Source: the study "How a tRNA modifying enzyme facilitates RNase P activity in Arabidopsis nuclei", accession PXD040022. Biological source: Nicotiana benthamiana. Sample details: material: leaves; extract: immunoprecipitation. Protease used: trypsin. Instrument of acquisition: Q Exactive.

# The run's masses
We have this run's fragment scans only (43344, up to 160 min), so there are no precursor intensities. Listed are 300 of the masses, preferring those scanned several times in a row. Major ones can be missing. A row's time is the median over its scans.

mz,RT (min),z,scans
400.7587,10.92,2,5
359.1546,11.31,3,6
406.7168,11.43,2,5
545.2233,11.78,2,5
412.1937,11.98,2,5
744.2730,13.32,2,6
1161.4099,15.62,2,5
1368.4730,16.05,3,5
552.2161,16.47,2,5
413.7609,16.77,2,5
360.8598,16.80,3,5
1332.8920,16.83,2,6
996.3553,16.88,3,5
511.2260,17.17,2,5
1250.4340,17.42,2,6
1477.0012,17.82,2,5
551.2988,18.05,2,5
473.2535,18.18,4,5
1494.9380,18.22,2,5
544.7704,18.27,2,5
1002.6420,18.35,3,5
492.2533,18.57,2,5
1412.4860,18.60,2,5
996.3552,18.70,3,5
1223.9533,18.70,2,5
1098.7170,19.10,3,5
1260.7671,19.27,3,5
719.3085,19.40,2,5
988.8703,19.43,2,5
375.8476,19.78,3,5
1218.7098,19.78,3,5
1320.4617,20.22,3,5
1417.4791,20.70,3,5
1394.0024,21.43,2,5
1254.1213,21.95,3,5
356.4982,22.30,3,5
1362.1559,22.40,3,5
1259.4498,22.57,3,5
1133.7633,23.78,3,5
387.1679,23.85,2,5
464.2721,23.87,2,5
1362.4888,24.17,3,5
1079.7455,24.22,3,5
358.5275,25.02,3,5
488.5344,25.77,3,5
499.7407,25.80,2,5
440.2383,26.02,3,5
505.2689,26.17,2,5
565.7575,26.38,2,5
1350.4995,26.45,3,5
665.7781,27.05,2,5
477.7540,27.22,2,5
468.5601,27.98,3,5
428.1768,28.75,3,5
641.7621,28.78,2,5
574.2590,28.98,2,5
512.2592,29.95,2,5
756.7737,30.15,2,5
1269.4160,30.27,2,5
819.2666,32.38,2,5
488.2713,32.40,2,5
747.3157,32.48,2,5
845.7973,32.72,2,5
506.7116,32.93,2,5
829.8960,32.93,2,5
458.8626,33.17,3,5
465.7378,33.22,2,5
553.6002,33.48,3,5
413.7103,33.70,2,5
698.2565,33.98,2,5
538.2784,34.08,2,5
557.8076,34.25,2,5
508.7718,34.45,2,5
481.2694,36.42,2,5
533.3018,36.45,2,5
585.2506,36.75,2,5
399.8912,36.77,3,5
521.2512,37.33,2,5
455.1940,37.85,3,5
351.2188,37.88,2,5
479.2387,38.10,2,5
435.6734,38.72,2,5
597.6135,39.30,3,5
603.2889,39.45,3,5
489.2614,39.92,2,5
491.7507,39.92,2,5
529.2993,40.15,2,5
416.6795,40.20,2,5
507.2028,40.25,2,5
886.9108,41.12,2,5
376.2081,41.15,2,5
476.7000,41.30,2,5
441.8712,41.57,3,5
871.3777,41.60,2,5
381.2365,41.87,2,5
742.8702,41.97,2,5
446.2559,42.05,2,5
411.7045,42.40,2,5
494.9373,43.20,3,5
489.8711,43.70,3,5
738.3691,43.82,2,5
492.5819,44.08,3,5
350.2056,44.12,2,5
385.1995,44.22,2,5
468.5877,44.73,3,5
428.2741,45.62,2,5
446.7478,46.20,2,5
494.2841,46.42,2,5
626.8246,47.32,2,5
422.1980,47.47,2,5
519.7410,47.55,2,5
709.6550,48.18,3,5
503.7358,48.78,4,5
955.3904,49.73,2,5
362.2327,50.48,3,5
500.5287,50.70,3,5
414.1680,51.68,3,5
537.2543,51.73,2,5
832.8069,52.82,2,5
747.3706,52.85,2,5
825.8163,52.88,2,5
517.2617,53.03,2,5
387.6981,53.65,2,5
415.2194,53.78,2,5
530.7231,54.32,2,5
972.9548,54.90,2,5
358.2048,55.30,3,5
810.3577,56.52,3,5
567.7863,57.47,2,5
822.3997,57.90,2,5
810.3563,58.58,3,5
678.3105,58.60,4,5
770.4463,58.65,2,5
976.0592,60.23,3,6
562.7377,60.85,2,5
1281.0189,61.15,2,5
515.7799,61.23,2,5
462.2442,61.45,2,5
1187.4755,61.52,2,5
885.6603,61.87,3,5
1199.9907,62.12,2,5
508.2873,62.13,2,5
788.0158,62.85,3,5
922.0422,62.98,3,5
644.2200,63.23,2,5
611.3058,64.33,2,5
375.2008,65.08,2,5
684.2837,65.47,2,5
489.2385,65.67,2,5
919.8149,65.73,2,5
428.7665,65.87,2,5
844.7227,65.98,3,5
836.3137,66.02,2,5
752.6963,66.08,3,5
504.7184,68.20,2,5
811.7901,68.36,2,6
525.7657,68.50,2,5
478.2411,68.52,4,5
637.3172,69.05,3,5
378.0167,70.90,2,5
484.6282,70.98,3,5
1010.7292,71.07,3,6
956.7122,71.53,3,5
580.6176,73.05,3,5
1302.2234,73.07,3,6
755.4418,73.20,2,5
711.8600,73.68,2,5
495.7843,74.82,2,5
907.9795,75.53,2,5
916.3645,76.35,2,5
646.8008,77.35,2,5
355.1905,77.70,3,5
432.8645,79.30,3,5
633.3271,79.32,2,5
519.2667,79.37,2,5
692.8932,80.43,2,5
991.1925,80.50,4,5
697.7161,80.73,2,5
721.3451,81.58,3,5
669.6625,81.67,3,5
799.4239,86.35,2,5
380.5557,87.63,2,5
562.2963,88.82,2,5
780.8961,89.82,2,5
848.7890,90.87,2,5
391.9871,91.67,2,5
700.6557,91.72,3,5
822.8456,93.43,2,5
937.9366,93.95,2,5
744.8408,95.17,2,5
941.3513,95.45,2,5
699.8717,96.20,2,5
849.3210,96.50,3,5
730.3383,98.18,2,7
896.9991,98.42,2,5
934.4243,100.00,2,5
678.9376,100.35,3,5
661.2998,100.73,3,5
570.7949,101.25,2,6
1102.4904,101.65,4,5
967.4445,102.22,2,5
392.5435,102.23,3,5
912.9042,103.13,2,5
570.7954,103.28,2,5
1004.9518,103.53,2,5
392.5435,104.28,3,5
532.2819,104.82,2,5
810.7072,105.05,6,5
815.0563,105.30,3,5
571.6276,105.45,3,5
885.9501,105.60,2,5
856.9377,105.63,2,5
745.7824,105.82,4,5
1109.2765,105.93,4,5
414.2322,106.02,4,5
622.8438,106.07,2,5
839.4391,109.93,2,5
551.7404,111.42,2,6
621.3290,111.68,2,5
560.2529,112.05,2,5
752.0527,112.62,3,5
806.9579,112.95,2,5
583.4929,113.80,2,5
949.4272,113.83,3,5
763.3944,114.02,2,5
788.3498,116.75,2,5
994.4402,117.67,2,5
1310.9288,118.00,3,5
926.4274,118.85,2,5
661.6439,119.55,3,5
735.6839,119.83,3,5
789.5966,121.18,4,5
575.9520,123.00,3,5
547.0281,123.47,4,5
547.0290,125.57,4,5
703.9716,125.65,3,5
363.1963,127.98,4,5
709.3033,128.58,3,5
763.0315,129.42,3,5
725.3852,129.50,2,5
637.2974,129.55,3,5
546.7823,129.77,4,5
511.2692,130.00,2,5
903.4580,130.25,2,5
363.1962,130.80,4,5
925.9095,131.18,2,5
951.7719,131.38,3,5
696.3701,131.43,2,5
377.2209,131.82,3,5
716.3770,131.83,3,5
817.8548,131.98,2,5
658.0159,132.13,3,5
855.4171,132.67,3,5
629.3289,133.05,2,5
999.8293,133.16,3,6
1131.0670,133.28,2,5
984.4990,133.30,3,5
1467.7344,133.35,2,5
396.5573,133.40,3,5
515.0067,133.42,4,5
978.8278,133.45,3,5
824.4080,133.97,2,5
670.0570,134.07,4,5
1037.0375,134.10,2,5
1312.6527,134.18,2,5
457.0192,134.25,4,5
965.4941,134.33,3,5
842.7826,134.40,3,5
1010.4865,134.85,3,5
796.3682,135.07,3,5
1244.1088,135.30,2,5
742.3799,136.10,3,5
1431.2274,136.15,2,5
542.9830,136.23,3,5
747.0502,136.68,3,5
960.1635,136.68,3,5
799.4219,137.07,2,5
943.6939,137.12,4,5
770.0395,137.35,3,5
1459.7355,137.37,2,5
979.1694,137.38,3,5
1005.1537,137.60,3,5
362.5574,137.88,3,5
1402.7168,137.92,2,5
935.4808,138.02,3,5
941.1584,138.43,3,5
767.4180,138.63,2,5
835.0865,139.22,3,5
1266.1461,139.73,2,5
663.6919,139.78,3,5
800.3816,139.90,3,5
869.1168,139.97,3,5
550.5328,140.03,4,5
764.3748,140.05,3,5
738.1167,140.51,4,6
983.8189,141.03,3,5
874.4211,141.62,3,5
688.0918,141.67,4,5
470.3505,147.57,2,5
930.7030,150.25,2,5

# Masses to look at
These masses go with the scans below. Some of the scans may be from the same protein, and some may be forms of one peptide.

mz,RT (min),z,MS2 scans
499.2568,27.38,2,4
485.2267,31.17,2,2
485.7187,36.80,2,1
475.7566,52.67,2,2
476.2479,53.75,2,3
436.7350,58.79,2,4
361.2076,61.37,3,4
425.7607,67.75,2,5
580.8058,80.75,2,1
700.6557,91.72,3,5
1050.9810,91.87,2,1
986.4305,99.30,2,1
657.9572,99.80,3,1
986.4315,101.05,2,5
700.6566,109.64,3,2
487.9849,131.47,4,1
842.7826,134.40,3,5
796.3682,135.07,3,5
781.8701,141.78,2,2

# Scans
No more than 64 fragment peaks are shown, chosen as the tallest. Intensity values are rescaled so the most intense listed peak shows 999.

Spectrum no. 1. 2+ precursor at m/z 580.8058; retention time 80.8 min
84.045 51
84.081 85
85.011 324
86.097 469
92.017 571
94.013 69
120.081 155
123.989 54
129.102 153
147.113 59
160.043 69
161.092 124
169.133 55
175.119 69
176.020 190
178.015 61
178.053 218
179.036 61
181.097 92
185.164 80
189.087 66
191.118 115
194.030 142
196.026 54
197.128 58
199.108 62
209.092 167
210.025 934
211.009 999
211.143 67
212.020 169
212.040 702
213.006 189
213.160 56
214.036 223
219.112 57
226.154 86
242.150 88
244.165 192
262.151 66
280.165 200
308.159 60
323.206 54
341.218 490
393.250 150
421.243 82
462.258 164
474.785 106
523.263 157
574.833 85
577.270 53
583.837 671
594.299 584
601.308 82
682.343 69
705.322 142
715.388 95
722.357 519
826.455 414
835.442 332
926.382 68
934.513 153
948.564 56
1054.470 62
Peptide: EPVLQANFSR (99%)
Protein: tRNA (guanine(26)-N(2))-dimethyltransferase (LOC104214318, A0A1U7V205, Nicotiana sylvestris)
Peak identities:
  175.119 y1
  262.151 y2
  523.263 y4
  594.299 y5
  722.357 y6
  835.442 y7
  934.513 y8
  577.270 y5-17
  209.092 b2-18
  308.159 b3-18
  421.243 b4-18
  199.108 a2
  341.218 int. VLQ
  84.045 E-18 immonium
  86.097 L/I immonium
  120.081 F immonium

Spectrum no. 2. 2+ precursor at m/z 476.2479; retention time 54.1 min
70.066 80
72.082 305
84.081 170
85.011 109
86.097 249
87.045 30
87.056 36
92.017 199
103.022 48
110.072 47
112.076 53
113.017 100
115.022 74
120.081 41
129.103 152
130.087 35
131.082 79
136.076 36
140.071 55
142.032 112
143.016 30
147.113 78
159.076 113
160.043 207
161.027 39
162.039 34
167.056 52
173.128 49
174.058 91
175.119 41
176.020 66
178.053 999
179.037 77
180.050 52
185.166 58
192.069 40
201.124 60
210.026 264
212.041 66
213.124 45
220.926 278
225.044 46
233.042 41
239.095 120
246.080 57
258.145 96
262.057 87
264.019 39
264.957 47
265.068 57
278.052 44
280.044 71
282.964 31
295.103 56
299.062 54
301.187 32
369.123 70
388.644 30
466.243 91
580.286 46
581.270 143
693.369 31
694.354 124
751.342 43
Peptide: SAVIN(deam)AGYR (75%)
Protein: tRNA (guanine(26)-N(2))-dimethyltransferase (LOC104214318, A0A1U7V205, Nicotiana sylvestris), if the peptide is right
Peak identities:
  175.119 y1
  466.243 y4
  581.270 y5
  694.354 y6
  159.076 b2
  258.145 b3
  131.082 a2
  72.082 V immonium
  86.097 L/I immonium
  136.076 Y immonium

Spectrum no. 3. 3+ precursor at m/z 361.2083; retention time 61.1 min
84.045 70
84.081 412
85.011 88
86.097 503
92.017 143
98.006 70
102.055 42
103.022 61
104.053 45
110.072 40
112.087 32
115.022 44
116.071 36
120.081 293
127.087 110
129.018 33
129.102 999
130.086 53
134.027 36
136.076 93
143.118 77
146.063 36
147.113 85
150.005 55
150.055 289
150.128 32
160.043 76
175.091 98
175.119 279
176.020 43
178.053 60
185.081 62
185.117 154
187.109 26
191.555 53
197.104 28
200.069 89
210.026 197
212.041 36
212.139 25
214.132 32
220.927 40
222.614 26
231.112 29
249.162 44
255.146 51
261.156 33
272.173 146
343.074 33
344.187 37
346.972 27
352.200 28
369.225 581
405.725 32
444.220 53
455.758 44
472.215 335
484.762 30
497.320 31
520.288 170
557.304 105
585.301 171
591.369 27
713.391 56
Peptide: GREELKPPR (99%)
Protein: tRNA (guanine(26)-N(2))-dimethyltransferase (LOC104214318, A0A1U7V205, Nicotiana sylvestris)
Peak identities:
  175.119 y1
  272.173 y2
  369.225 y3
  185.117 y3(2+)
  497.320 y4
  249.162 y4(2+)
  214.132 b2
  472.215 b4
  585.301 b5
  713.391 b6
  405.725 b7(2+)
  255.146 y2-17
  352.200 y3-17
  197.104 b2-17
  444.220 a4
  557.304 a5
  84.045 E-18 immonium
  84.081 K-17 immonium
  86.097 L/I immonium
  102.055 E immonium
  112.087 R-17 immonium

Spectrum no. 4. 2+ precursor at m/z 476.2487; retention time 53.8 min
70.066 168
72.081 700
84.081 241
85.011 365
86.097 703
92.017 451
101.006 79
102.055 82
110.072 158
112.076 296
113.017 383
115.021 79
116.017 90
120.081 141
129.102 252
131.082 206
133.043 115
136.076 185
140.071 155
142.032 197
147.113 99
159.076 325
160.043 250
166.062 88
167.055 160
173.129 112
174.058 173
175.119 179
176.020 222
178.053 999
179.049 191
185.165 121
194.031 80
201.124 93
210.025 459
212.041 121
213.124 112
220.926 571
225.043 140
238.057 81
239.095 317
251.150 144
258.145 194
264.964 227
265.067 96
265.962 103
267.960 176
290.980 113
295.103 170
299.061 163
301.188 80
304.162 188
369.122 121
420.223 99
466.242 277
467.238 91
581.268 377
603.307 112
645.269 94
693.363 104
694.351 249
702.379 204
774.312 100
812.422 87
Peptide: SAVIN(deam)AGYR (75%)
Protein: tRNA (guanine(26)-N(2))-dimethyltransferase (LOC104214318, A0A1U7V205, Nicotiana sylvestris), if the peptide is right
Peak identities:
  175.119 y1
  466.242 y4
  581.268 y5
  694.351 y6
  159.076 b2
  258.145 b3
  131.082 a2
  467.238 precursor-18(2+)
  72.081 V immonium
  86.097 L/I immonium
  136.076 Y immonium

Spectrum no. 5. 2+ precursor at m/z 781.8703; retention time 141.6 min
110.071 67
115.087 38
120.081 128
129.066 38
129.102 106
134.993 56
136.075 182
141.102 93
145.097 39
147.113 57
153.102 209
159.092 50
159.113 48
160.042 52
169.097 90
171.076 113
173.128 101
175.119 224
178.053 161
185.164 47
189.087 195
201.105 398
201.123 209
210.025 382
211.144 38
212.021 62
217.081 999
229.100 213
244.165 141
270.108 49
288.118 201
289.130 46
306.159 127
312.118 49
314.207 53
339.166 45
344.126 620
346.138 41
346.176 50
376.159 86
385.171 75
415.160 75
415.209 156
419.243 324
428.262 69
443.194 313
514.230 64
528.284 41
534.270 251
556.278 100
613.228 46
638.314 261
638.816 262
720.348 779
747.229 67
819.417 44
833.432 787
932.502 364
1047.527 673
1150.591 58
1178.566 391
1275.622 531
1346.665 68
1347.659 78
Peptide: TDAPMDVIWDIMR (99%)
Protein: tRNA (guanine(26)-N(2))-dimethyltransferase (LOC104214318, A0A1U7V205, Nicotiana sylvestris)
Peak identities:
  175.119 y1
  306.159 y2
  419.243 y3
  534.270 y4
  720.348 y5
  833.432 y6
  932.502 y7
  1047.527 y8
  1178.566 y9
  1275.622 y10
  638.314 y10(2+)
  1346.665 y11
  217.081 b2
  288.118 b3
  385.171 b4
  289.130 y2-17
  270.108 b3-18
  613.228 b6-18
  189.087 a2
  141.102 int. AP-28
  169.097 int. AP
  201.105 int. PM-28
  229.100 int. PM
  344.126 int. PMD
  443.194 int. PMDV
  528.284 int. IWDI
  556.278 int. PMDVI
  159.092 W immonium
  638.816 y10(2+) iso1
  1347.659 y11 iso1

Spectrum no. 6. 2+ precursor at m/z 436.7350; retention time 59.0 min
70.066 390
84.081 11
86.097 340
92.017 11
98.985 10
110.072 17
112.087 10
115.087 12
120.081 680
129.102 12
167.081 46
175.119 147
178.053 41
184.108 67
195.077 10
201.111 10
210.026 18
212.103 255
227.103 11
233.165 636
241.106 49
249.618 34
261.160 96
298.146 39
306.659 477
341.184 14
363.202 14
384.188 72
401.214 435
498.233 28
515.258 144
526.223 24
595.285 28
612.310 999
Peptide: FLPNPER (99%)
Protein: tRNA (guanine(26)-N(2))-dimethyltransferase (LOC104214318, A0A1U7V205, Nicotiana sylvestris)
Peak identities:
  175.119 y1
  401.214 y3
  515.258 y4
  612.310 y5
  306.659 y5(2+)
  363.202 y6(2+)
  261.160 b2
  384.188 y3-17
  498.233 y4-17
  249.618 y4-17(2+)
  595.285 y5-17
  298.146 y5-17(2+)
  233.165 a2
  184.108 int. PN-28
  212.103 int. PN
  227.103 int. PE
  70.066 P immonium
  86.097 L/I immonium
  112.087 R-17 immonium
  120.081 F immonium

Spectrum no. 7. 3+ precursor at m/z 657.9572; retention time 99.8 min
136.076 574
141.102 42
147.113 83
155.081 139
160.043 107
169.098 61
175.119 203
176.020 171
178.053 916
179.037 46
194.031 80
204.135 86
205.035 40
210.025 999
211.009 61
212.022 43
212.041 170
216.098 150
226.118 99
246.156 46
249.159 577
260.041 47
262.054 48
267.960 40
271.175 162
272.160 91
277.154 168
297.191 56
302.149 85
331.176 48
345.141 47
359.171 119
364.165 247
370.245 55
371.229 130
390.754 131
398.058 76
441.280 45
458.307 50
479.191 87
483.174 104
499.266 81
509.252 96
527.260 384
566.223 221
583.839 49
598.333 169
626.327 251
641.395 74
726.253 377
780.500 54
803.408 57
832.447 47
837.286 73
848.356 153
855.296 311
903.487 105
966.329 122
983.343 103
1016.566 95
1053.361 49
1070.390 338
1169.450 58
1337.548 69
Peptide: YLPGFGPAVSQEC(cam)SDC(cam)GK (99%)
Protein: tRNA (guanine(26)-N(2))-dimethyltransferase (LOC104214318, A0A1U7V205, Nicotiana sylvestris)
Peak identities:
  147.113 y1
  204.135 y2
  364.165 y3
  479.191 y4
  566.223 y5
  726.253 y6
  855.296 y7
  1070.390 y9
  1169.450 y10
  1337.548 y12
  848.356 y16(2+)
  277.154 b2
  803.408 b8
  837.286 y7-18
  966.329 y8-17
  483.174 y8-18(2+)
  1053.361 y9-17
  249.159 a2
  226.118 int. GPA
  302.149 int. PGF
  345.141 int. SQE
  359.171 int. PGFG
  527.260 int. PGFGPA
  136.076 Y immonium

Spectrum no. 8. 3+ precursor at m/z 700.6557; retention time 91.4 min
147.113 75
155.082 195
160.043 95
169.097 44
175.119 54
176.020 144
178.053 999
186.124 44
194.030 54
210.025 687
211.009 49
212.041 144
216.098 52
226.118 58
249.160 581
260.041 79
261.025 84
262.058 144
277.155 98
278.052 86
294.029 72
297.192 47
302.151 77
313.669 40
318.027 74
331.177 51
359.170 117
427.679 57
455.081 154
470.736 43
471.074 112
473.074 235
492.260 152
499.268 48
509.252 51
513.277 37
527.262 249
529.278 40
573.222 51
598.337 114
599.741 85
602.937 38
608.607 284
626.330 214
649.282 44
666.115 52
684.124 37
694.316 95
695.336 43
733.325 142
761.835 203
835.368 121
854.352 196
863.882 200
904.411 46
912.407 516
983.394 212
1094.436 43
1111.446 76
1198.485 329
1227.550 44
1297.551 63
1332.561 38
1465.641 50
Against scan 7, the neutral mass is about 128.10 Da heavier. Shared peaks include that scan's b2 and y1. Shifted by that mass: scan 7's y3 to 492.260 (y4 here), y5 to 694.316 (y6 here), y6 to 854.352 (y7 here), y7 to 983.394 (y8 here), y9 to 1198.485 (y10 here).
Peptide: YLPGFGPAVSQEC(cam)SDC(cam)GKK (99%)
Protein: tRNA (guanine(26)-N(2))-dimethyltransferase (LOC104214318, A0A1U7V205, Nicotiana sylvestris)
Peak identities:
  147.113 y1
  492.260 y4
  694.316 y6
  854.352 y7
  427.679 y7(2+)
  983.394 y8
  1111.446 y9
  1198.485 y10
  599.741 y10(2+)
  1297.551 y11
  649.282 y11(2+)
  1465.641 y13
  733.325 y13(2+)
  761.835 y14(2+)
  835.368 y15(2+)
  863.882 y16(2+)
  912.407 y17(2+)
  608.607 y17(3+)
  277.155 b2
  249.160 a2
  226.118 int. GPA
  302.151 int. PGF
  359.170 int. PGFG
  527.262 int. PGFGPA

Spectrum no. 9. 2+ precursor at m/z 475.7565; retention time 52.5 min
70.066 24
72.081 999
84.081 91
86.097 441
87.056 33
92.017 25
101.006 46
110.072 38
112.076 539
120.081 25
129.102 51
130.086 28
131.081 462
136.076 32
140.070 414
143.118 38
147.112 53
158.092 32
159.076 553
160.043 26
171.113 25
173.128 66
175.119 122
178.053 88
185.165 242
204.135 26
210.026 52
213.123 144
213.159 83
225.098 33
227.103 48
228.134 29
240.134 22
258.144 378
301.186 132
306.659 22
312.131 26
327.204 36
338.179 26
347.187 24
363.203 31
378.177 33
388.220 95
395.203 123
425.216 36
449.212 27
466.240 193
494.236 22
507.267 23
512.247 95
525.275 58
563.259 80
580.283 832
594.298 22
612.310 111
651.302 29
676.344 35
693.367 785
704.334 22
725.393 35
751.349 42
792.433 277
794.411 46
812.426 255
Peptide: SAVINAGYR (99%)
Protein: tRNA (guanine(26)-N(2))-dimethyltransferase (LOC104214318, A0A1U7V205, Nicotiana sylvestris)
Peak identities:
  175.119 y1
  338.179 y2
  395.203 y3
  466.240 y4
  580.283 y5
  693.367 y6
  347.187 y6(2+)
  792.433 y7
  159.076 b2
  258.144 b3
  158.092 y1-17
  378.177 y3-17
  449.212 y4-17
  563.259 y5-17
  676.344 y6-17
  240.134 b3-18
  131.081 a2
  143.118 int. AV-28
  171.113 int. AV
  185.165 int. VI-28
  213.159 int. VI
  228.134 int. IN
  327.204 int. VIN
  72.081 V immonium
  86.097 L/I immonium
  87.056 N immonium
  136.076 Y immonium

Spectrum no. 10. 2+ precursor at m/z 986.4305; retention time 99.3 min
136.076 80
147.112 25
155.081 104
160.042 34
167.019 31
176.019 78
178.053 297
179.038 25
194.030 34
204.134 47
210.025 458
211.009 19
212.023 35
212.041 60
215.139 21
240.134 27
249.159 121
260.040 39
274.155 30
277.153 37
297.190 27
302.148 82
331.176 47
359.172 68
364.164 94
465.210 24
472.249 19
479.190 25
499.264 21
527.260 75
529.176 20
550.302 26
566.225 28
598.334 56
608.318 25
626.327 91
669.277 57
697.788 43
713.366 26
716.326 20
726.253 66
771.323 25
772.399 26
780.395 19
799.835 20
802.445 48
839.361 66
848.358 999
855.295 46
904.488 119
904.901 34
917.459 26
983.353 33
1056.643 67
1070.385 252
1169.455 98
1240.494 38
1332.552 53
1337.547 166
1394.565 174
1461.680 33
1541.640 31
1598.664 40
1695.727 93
The same neutral mass as scan 7, in a different charge state. The peaks in common include that scan's y4, y5, y6, y7, y9, y10, y12 and y16(2+).
Peptide: YLPGFGPAVSQEC(cam)SDC(cam)GK (99%)
Protein: tRNA (guanine(26)-N(2))-dimethyltransferase (LOC104214318, A0A1U7V205, Nicotiana sylvestris)
Peak identities:
  147.112 y1
  204.134 y2
  364.164 y3
  479.190 y4
  566.225 y5
  726.253 y6
  855.295 y7
  983.353 y8
  1070.385 y9
  1169.455 y10
  1240.494 y11
  1337.547 y12
  669.277 y12(2+)
  1394.565 y13
  697.788 y13(2+)
  1541.640 y14
  771.323 y14(2+)
  1598.664 y15
  799.835 y15(2+)
  1695.727 y16
  848.358 y16(2+)
  904.901 y17(2+)
  277.153 b2
  839.361 y16-18(2+)
  249.159 a2
  155.081 int. PG
  302.148 int. PGF
  359.172 int. PGFG
  527.260 int. PGFGPA
  136.076 Y immonium

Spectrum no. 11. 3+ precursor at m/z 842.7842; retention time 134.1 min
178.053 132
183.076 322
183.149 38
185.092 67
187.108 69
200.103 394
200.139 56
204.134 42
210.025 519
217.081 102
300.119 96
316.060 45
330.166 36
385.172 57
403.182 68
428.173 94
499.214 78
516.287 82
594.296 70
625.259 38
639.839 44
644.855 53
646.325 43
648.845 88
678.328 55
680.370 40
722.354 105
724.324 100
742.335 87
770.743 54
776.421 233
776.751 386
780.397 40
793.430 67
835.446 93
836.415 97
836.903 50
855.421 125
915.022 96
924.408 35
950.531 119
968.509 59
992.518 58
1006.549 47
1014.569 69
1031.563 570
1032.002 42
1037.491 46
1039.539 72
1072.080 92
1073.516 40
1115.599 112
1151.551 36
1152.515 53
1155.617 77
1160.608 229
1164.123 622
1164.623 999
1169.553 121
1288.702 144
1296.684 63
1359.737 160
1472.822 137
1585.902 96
Relative to scan 1, this peptide measures about 1365.73 Da heavier. The peaks in common include scan 1's y5, y6 and y7.
Peptide: AQPSDQAGSVILAKEPVLQANFSR (99%)
Protein: tRNA (guanine(26)-N(2))-dimethyltransferase (LOC104214318, A0A1U7V205, Nicotiana sylvestris)
Peak identities:
  594.296 y5
  722.354 y6
  835.446 y7
  1031.563 y9
  516.287 y9(2+)
  1160.608 y10
  1288.702 y11
  644.855 y11(2+)
  1359.737 y12
  680.370 y12(2+)
  1472.822 y13
  1585.902 y14
  915.022 y17(2+)
  950.531 y18(2+)
  1014.569 y19(2+)
  1072.080 y20(2+)
  1115.599 y21(2+)
  1164.123 y22(2+)
  776.421 y22(3+)
  200.103 b2
  499.214 b5
  1155.617 y22-17(2+)
  183.076 b2-17
  924.408 b10-17
  1037.491 b11-17
  185.092 int. PS
  187.108 int. SV
  200.139 int. AK
  300.119 int. PSD
  776.751 y22(3+) iso1
  1164.623 y22(2+) iso1

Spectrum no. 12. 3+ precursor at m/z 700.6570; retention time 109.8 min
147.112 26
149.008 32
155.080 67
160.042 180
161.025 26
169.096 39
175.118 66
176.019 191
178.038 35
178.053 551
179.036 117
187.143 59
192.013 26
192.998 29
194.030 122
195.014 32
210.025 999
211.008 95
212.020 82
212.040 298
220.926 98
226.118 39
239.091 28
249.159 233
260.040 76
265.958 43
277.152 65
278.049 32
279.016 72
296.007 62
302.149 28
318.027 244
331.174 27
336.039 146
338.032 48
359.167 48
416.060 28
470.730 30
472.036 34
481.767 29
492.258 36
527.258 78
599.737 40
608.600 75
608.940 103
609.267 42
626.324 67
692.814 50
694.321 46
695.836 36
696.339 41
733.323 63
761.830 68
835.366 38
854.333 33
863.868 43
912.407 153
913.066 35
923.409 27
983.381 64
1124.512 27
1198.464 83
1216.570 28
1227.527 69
Same precursor as scan 8, but 18 min later. Shared peaks include that scan's y10, y10(2+), y13(2+), y14(2+), y15(2+), y16(2+), y17(2+) and y17(3+).
Peptide: YLPGFGPAVSQEC(cam)SDC(cam)GKK (99%)
Protein: tRNA (guanine(26)-N(2))-dimethyltransferase (LOC104214318, A0A1U7V205, Nicotiana sylvestris)
Peak identities:
  147.112 y1
  492.258 y4
  694.321 y6
  854.333 y7
  983.381 y8
  1198.464 y10
  599.737 y10(2+)
  733.323 y13(2+)
  761.830 y14(2+)
  835.366 y15(2+)
  863.868 y16(2+)
  912.407 y17(2+)
  608.600 y17(3+)
  277.152 b2
  249.159 a2
  608.940 y17(3+) iso1

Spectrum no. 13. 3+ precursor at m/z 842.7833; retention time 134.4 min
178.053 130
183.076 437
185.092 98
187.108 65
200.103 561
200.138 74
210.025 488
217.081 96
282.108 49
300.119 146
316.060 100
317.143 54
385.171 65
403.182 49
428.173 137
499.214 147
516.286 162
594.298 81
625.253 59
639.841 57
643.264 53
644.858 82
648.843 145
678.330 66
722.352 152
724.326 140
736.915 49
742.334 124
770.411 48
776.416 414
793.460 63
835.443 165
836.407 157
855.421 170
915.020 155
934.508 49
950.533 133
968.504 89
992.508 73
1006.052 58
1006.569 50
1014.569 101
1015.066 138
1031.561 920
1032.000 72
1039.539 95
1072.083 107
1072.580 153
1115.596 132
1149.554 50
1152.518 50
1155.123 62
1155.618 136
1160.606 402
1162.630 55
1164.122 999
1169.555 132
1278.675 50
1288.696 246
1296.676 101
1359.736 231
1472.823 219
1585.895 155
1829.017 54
Same precursor as scan 11 and at about the same time. Recurring here: scan 11's y14, y17(2+), y18(2+), y19(2+), y20(2+), y21(2+), y22(2+) and y22(3+).
Peptide: AQPSDQAGSVILAKEPVLQANFSR (99%)
Protein: tRNA (guanine(26)-N(2))-dimethyltransferase (LOC104214318, A0A1U7V205, Nicotiana sylvestris)
Peak identities:
  594.298 y5
  722.352 y6
  835.443 y7
  934.508 y8
  1031.561 y9
  516.286 y9(2+)
  1160.606 y10
  1288.696 y11
  644.858 y11(2+)
  1359.736 y12
  1472.823 y13
  736.915 y13(2+)
  1585.895 y14
  793.460 y14(2+)
  1829.017 y17
  915.020 y17(2+)
  950.533 y18(2+)
  1014.569 y19(2+)
  1072.083 y20(2+)
  1115.596 y21(2+)
  1164.122 y22(2+)
  776.416 y22(3+)
  200.103 b2
  499.214 b5
  1006.052 y19-17(2+)
  1155.123 y22-18(2+)
  1155.618 y22-17(2+)
  183.076 b2-17
  185.092 int. PS
  187.108 int. SV
  200.138 int. AK
  282.108 int. PSD-18
  300.119 int. PSD
  1015.066 y19(2+) iso1
  1072.580 y20(2+) iso1

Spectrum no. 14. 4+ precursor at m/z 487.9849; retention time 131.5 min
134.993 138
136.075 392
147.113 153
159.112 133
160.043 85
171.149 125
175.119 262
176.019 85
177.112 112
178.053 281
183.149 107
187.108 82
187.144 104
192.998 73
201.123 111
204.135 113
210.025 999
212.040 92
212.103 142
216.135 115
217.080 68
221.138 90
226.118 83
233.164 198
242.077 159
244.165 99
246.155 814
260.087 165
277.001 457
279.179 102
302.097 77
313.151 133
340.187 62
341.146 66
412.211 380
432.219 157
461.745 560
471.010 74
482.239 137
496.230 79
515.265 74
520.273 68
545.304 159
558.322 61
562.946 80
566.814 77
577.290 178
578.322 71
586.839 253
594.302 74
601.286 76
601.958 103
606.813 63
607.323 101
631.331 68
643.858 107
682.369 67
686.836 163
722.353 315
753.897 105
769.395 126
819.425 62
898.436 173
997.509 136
Peptide: FN(deam)GSVAC(cam)SKVESHLADAR (90%)
Protein: tRNA (guanine(26)-N(2))-dimethyltransferase (LOC104214318, A0A1U7V205, Nicotiana sylvestris)
Peak identities:
  175.119 y1
  246.155 y2
  432.219 y4
  545.304 y5
  682.369 y6
  769.395 y7
  898.436 y8
  997.509 y9
  686.836 y12(2+)
  722.353 y13(2+)
  562.946 y16(3+)
  601.286 y17(3+)
  242.077 int. N(deam)GS-18
  260.087 int. N(deam)GS

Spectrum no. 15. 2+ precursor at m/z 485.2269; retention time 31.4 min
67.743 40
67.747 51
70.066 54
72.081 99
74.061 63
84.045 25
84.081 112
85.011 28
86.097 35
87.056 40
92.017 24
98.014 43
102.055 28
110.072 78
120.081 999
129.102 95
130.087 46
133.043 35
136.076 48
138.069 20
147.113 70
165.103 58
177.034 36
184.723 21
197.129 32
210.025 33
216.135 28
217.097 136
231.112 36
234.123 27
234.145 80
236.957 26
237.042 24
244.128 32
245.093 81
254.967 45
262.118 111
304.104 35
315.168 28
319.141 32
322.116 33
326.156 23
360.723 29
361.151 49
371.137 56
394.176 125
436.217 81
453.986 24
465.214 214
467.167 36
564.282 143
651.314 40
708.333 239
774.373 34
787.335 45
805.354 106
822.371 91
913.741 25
Peptide: FNGSVAC(cam)SK (99%)
Protein: tRNA (guanine(26)-N(2))-dimethyltransferase (LOC104214318, A0A1U7V205, Nicotiana sylvestris)
Peak identities:
  147.113 y1
  234.145 y2
  394.176 y3
  465.214 y4
  564.282 y5
  651.314 y6
  708.333 y7
  822.371 y8
  262.118 b2
  319.141 b3
  129.102 y1-18
  130.087 y1-17
  216.135 y2-18
  805.354 y8-17
  245.093 b2-17
  234.123 a2
  244.128 int. GSV
  315.168 int. GSVA
  72.081 V immonium
  84.081 K-17 immonium
  87.056 N immonium
  120.081 F immonium
  133.043 C(cam) immonium

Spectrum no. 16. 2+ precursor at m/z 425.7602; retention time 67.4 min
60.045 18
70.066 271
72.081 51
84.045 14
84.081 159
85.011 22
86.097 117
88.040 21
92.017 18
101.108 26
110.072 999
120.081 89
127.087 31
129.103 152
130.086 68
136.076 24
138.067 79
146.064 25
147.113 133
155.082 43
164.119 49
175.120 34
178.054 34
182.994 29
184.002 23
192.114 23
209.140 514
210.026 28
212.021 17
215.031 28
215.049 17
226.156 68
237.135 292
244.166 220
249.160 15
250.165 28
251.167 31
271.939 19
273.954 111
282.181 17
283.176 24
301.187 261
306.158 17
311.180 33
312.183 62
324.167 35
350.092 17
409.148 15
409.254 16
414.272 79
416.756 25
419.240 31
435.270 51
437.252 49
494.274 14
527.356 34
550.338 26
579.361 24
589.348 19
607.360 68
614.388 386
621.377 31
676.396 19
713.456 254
Peptide: HVSLLGPK (99%)
Protein: tRNA (guanine(26)-N(2))-dimethyltransferase (LOC104214318, A0A1U7V205, Nicotiana sylvestris)
Peak identities:
  147.113 y1
  244.166 y2
  301.187 y3
  414.272 y4
  527.356 y5
  614.388 y6
  713.456 y7
  237.135 b2
  324.167 b3
  437.252 b4
  550.338 b5
  607.360 b6
  129.103 y1-18
  130.086 y1-17
  226.156 y2-18
  283.176 y3-18
  306.158 b3-18
  419.240 b4-18
  589.348 b6-18
  209.140 a2
  409.254 a4
  579.361 a6
  416.756 precursor-18(2+)
  127.087 int. GP-28
  155.082 int. GP
  60.045 S immonium
  70.066 P immonium
  72.081 V immonium
  84.081 K-17 immonium
  86.097 L/I immonium
  101.108 K immonium
  110.072 H immonium

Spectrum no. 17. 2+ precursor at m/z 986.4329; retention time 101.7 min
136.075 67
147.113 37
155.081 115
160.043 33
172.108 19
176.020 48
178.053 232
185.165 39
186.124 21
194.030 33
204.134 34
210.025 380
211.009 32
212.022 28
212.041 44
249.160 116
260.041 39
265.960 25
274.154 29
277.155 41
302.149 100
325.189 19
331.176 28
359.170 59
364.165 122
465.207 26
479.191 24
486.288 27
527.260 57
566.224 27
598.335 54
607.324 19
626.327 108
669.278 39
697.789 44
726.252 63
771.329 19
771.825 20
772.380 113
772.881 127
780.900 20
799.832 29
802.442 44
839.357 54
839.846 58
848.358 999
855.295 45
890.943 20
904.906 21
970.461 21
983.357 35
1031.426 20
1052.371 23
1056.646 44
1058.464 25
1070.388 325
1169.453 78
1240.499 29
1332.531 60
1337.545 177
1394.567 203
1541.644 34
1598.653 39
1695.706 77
Same neutral mass as scan 7, at another charge, but 2 min later. Recurring here: that scan's y4, y5, y6, y7, y9, y10, y12 and y16(2+).
Peptide: YLPGFGPAVSQEC(cam)SDC(cam)GK (99%)
Protein: tRNA (guanine(26)-N(2))-dimethyltransferase (LOC104214318, A0A1U7V205, Nicotiana sylvestris)
Peak identities:
  147.113 y1
  204.134 y2
  364.165 y3
  479.191 y4
  566.224 y5
  726.252 y6
  855.295 y7
  983.357 y8
  1070.388 y9
  1169.453 y10
  1240.499 y11
  1337.545 y12
  669.278 y12(2+)
  1394.567 y13
  697.789 y13(2+)
  1541.644 y14
  771.329 y14(2+)
  1598.653 y15
  799.832 y15(2+)
  1695.706 y16
  848.358 y16(2+)
  904.906 y17(2+)
  277.155 b2
  186.124 y2-18
  1052.371 y9-18
  839.357 y16-18(2+)
  839.846 y16-17(2+)
  249.160 a2
  155.081 int. PG
  302.149 int. PGF
  325.189 int. GPAV
  359.170 int. PGFG
  527.260 int. PGFGPA
  136.075 Y immonium
  771.825 y14(2+) iso1

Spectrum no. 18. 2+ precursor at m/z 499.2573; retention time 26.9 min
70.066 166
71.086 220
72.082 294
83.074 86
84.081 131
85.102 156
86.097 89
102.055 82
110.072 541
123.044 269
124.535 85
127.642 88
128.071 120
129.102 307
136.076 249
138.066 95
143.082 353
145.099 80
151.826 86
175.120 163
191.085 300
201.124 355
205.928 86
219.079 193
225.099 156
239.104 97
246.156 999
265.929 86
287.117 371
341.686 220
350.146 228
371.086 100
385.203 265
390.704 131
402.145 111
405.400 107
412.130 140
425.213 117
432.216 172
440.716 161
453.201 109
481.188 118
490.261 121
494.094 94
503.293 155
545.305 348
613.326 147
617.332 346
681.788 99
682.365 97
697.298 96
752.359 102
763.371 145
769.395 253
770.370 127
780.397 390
Against scan 14, this peptide measures about 951.41 Da lighter. Shared peaks include scan 14's y1, y2, y4, y5, y6 and y7.
Peptide: VESHLADAR (99%)
Protein: tRNA (guanine(26)-N(2))-dimethyltransferase (LOC104214318, A0A1U7V205, Nicotiana sylvestris)
Peak identities:
  175.120 y1
  246.156 y2
  432.216 y4
  545.305 y5
  682.365 y6
  341.686 y6(2+)
  769.395 y7
  385.203 y7(2+)
  752.359 b7
  440.716 y8-18(2+)
  201.124 a2
  72.082 V immonium
  86.097 L/I immonium
  102.055 E immonium
  110.072 H immonium

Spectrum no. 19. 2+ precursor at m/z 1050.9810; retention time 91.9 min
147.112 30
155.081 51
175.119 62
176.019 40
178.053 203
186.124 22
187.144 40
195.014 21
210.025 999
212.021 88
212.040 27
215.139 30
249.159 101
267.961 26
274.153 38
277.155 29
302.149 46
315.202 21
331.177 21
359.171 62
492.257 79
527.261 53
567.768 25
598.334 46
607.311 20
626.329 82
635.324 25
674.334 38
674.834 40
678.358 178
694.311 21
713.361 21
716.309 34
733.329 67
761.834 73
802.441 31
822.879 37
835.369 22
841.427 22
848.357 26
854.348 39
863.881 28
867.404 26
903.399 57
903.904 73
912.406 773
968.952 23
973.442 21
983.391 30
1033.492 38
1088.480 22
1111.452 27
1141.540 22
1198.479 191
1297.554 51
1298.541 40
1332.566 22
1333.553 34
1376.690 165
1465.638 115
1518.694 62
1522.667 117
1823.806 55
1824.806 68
Peptide: YLPGFGPAVSQEC(cam)SDC(cam)GKK as its M+1 isotope (99%)
Protein: tRNA (guanine(26)-N(2))-dimethyltransferase (LOC104214318, A0A1U7V205, Nicotiana sylvestris)
Peak identities:
  147.112 y1
  492.257 y4
  694.311 y6
  854.348 y7
  983.391 y8
  1111.452 y9
  1198.479 y10
  1297.554 y11
  1465.638 y13
  733.329 y13(2+)
  1522.667 y14
  761.834 y14(2+)
  835.369 y15(2+)
  863.881 y16(2+)
  1823.806 y17
  912.406 y17(2+)
  968.952 y18(2+)
  277.155 b2
  635.324 b6
  315.202 y3-17
  903.399 y17-18(2+)
  903.904 y17-17(2+)
  249.159 a2
  155.081 int. PG
  186.124 int. GK
  302.149 int. PGF
  359.171 int. PGFG
  527.261 int. PGFGPA
  1824.806 y17 iso1

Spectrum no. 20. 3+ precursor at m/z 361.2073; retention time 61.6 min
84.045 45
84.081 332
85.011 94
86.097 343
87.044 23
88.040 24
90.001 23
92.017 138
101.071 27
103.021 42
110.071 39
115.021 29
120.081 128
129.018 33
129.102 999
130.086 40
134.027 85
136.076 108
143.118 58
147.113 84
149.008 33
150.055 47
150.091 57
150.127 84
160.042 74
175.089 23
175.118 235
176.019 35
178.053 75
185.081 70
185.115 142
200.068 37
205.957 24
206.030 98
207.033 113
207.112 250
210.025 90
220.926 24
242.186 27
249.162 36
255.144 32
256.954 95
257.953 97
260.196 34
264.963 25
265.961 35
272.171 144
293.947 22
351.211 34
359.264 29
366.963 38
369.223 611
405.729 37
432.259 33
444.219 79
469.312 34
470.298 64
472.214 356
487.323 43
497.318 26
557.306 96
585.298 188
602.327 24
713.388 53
The same precursor as scan 3. Shared peaks include that scan's b6, b7(2+), y1, y2, y3, y3(2+), y4 and y4(2+).
Peptide: GREELKPPR (95%)
Protein: tRNA (guanine(26)-N(2))-dimethyltransferase (LOC104214318, A0A1U7V205, Nicotiana sylvestris)
Peak identities:
  175.118 y1
  272.171 y2
  369.223 y3
  185.115 y3(2+)
  497.318 y4
  249.162 y4(2+)
  472.214 b4
  585.298 b5
  713.388 b6
  405.729 b7(2+)
  255.144 y2-17
  351.211 y3-18
  444.219 a4
  557.306 a5
  84.045 E-18 immonium
  84.081 K-17 immonium
  86.097 L/I immonium

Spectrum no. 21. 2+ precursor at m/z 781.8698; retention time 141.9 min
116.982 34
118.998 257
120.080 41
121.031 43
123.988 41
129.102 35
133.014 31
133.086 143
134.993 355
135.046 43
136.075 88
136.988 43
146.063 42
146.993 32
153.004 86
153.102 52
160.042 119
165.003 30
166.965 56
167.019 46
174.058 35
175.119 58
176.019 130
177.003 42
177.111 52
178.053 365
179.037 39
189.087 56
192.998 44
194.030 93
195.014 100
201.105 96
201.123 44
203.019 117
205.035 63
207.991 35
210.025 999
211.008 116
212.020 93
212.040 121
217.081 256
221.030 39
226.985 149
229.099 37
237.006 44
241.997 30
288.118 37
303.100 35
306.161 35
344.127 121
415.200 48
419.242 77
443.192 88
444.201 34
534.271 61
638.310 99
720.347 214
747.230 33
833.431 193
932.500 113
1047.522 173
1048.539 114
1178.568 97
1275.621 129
Same precursor as scan 5 and at about the same time. The peaks in common include that scan's y4, y5, y6, y7, y8, y9, y10 and y10(2+).
Peptide: TDAPMDVIWDIMR (99%)
Protein: tRNA (guanine(26)-N(2))-dimethyltransferase (LOC104214318, A0A1U7V205, Nicotiana sylvestris)
Peak identities:
  175.119 y1
  306.161 y2
  419.242 y3
  534.271 y4
  720.347 y5
  833.431 y6
  932.500 y7
  1047.522 y8
  1178.568 y9
  1275.621 y10
  638.310 y10(2+)
  217.081 b2
  288.118 b3
  189.087 a2
  344.127 int. PMD
  443.192 int. PMDV

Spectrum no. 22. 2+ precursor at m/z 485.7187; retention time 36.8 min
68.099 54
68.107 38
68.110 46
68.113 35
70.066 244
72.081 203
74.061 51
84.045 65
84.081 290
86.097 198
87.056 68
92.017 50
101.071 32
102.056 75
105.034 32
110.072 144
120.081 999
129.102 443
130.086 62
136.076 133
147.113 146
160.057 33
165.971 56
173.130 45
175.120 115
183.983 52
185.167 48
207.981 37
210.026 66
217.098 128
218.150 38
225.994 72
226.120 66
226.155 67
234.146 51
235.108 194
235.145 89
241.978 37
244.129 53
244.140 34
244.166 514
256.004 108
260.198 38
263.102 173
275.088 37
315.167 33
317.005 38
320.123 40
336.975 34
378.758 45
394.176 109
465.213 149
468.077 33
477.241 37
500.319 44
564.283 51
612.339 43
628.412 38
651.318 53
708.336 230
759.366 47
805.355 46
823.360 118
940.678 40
Compared with scan 15, the neutral mass is about 0.98 Da heavier. Shared peaks include that scan's y1, y2, y3, y4, y5, y6 and y7. Shifted by that mass: that scan's b2 to 263.102, b3 to 320.123, y8 to 823.360.
Peptide: FN(deam)GSVAC(cam)SK (99%)
Protein: tRNA (guanine(26)-N(2))-dimethyltransferase (LOC104214318, A0A1U7V205, Nicotiana sylvestris)
Peak identities:
  147.113 y1
  234.146 y2
  394.176 y3
  465.213 y4
  564.283 y5
  651.318 y6
  708.336 y7
  823.360 y8
  263.102 b2
  320.123 b3
  129.102 y1-18
  130.086 y1-17
  805.355 y8-18
  235.108 a2
  226.120 int. GSV-18
  244.129 int. GSV
  315.167 int. GSVA
  72.081 V immonium
  84.081 K-17 immonium
  120.081 F immonium

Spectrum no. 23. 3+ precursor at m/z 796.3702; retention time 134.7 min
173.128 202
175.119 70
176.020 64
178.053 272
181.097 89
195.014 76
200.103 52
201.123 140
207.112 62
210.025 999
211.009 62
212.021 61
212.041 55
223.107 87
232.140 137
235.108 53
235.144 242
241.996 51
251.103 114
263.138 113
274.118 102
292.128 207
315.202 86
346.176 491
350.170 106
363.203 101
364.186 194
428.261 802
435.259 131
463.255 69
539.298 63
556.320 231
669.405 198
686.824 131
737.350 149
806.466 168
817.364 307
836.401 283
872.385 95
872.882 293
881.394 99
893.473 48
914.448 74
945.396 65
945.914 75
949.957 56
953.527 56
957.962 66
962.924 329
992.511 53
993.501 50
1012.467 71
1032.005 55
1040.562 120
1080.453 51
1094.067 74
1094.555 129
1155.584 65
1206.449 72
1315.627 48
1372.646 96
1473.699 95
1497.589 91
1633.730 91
Peptide: LSYVYQC(cam)TGC(cam)DSFHLQPVGR (99%)
Protein: tRNA (guanine(26)-N(2))-dimethyltransferase (LOC104214318, A0A1U7V205, Nicotiana sylvestris)
Peak identities:
  175.119 y1
  232.140 y2
  428.261 y4
  556.320 y5
  669.405 y6
  806.466 y7
  953.527 y8
  1040.562 y9
  1155.584 y10
  1315.627 y11
  1372.646 y12
  686.824 y12(2+)
  1473.699 y13
  737.350 y13(2+)
  1633.730 y14
  817.364 y14(2+)
  881.394 y15(2+)
  962.924 y16(2+)
  1012.467 y17(2+)
  201.123 b2
  364.186 b3
  463.255 b4
  539.298 y5-17
  872.385 y15-18(2+)
  872.882 y15-17(2+)
  346.176 b3-18
  173.128 a2
  435.259 a4
  207.112 int. SF-28
  223.107 int. SY-28
  235.108 int. SF
  235.144 int. YV-28
  251.103 int. SY
  263.138 int. YV
  292.128 int. YQ
  350.170 int. SYV

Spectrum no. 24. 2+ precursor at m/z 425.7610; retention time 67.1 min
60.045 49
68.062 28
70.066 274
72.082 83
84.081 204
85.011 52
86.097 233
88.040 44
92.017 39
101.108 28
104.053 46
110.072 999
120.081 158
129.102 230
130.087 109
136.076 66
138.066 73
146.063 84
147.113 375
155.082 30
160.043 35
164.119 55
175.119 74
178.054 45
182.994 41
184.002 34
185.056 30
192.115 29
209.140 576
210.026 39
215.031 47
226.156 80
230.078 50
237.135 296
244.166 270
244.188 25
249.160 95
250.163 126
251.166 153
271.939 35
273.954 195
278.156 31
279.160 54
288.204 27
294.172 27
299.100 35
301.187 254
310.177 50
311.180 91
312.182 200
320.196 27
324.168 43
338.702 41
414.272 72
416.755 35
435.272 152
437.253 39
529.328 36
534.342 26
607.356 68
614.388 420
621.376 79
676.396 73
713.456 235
Same precursor as scan 16 and at about the same time. Shared peaks include scan 16's b4, b6, y1, y2, y3, y4, y6 and y7.
Peptide: HVSLLGPK (99%)
Protein: tRNA (guanine(26)-N(2))-dimethyltransferase (LOC104214318, A0A1U7V205, Nicotiana sylvestris)
Peak identities:
  147.113 y1
  244.166 y2
  301.187 y3
  414.272 y4
  614.388 y6
  713.456 y7
  237.135 b2
  324.168 b3
  437.253 b4
  607.356 b6
  129.102 y1-18
  130.087 y1-17
  226.156 y2-18
  209.140 a2
  416.755 precursor-18(2+)
  155.082 int. GP
  60.045 S immonium
  70.066 P immonium
  72.082 V immonium
  84.081 K-17 immonium
  86.097 L/I immonium
  101.108 K immonium
  110.072 H immonium

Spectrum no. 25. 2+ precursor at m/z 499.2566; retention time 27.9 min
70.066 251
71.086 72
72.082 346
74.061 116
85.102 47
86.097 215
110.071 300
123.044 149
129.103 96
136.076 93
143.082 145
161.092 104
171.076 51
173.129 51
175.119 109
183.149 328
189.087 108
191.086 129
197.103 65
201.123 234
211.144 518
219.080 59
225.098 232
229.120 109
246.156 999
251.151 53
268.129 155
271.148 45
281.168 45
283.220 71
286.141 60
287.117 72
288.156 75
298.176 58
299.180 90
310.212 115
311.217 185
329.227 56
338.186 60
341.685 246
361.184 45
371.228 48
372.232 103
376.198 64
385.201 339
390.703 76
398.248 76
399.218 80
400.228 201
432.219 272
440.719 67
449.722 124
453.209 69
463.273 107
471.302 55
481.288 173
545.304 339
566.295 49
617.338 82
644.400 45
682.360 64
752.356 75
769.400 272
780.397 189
The same precursor as scan 18. Shared peaks include that scan's y1, y2, y4, y5, y6, y6(2+), y7 and y7(2+).
Peptide: VESHLADAR (99%)
Protein: tRNA (guanine(26)-N(2))-dimethyltransferase (LOC104214318, A0A1U7V205, Nicotiana sylvestris)
Peak identities:
  175.119 y1
  246.156 y2
  361.184 y3
  432.219 y4
  545.304 y5
  682.360 y6
  341.685 y6(2+)
  769.400 y7
  385.201 y7(2+)
  449.722 y8(2+)
  229.120 b2
  453.209 b4
  566.295 b5
  752.356 b7
  376.198 y7-18(2+)
  440.719 y8-18(2+)
  201.123 a2
  288.156 a3
  197.103 int. SH-28
  225.098 int. SH
  251.151 int. HL
  72.082 V immonium
  86.097 L/I immonium
  110.071 H immonium

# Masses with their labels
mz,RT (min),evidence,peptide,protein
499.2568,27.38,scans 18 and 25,VESHLADAR,tRNA (guanine(26)-N(2))-dimethyltransferase (A0A1U7V205)
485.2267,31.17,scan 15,FNGSVAC(cam)SK,tRNA (guanine(26)-N(2))-dimethyltransferase (A0A1U7V205)
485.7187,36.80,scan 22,FN(deam)GSVAC(cam)SK,tRNA (guanine(26)-N(2))-dimethyltransferase (A0A1U7V205)
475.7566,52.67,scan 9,SAVINAGYR,tRNA (guanine(26)-N(2))-dimethyltransferase (A0A1U7V205)
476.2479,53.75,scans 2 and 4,SAVIN(deam)AGYR (uncertain),"tRNA (guanine(26)-N(2))-dimethyltransferase (A0A1U7V205), if the peptide is right"
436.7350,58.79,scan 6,FLPNPER,tRNA (guanine(26)-N(2))-dimethyltransferase (A0A1U7V205)
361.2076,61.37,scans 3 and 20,GREELKPPR,tRNA (guanine(26)-N(2))-dimethyltransferase (A0A1U7V205)
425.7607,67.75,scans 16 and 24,HVSLLGPK,tRNA (guanine(26)-N(2))-dimethyltransferase (A0A1U7V205)
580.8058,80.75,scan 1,EPVLQANFSR,tRNA (guanine(26)-N(2))-dimethyltransferase (A0A1U7V205)
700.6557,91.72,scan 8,YLPGFGPAVSQEC(cam)SDC(cam)GKK,tRNA (guanine(26)-N(2))-dimethyltransferase (A0A1U7V205)
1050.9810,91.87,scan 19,YLPGFGPAVSQEC(cam)SDC(cam)GKK as its M+1 isotope,tRNA (guanine(26)-N(2))-dimethyltransferase (A0A1U7V205)
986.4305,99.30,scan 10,YLPGFGPAVSQEC(cam)SDC(cam)GK,tRNA (guanine(26)-N(2))-dimethyltransferase (A0A1U7V205)
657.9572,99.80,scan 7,YLPGFGPAVSQEC(cam)SDC(cam)GK,tRNA (guanine(26)-N(2))-dimethyltransferase (A0A1U7V205)
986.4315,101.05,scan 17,YLPGFGPAVSQEC(cam)SDC(cam)GK,tRNA (guanine(26)-N(2))-dimethyltransferase (A0A1U7V205)
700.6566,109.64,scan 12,YLPGFGPAVSQEC(cam)SDC(cam)GKK,tRNA (guanine(26)-N(2))-dimethyltransferase (A0A1U7V205)
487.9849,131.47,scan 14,FN(deam)GSVAC(cam)SKVESHLADAR,tRNA (guanine(26)-N(2))-dimethyltransferase (A0A1U7V205)
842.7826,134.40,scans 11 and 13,AQPSDQAGSVILAKEPVLQANFSR,tRNA (guanine(26)-N(2))-dimethyltransferase (A0A1U7V205)
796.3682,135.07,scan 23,LSYVYQC(cam)TGC(cam)DSFHLQPVGR,tRNA (guanine(26)-N(2))-dimethyltransferase (A0A1U7V205)
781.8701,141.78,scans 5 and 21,TDAPMDVIWDIMR,tRNA (guanine(26)-N(2))-dimethyltransferase (A0A1U7V205)

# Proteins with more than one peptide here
- Scans 1, 3, 5, 6, 7, 8, 9, 10, 11, 12, 13, 14, 15, 16, 17, 18, 19, 20, 21, 22, 23, 24 and 25: 13 peptides of tRNA (guanine(26)-N(2))-dimethyltransferase (LOC104214318, A0A1U7V205, Nicotiana sylvestris). These scans cover residues 133-141, 185-202, 327-346, 356-374, 451-459, 472-484, 494-517, 533-539 and 555-562 of its 596 residues. Scans 2 and 4 may belong here too.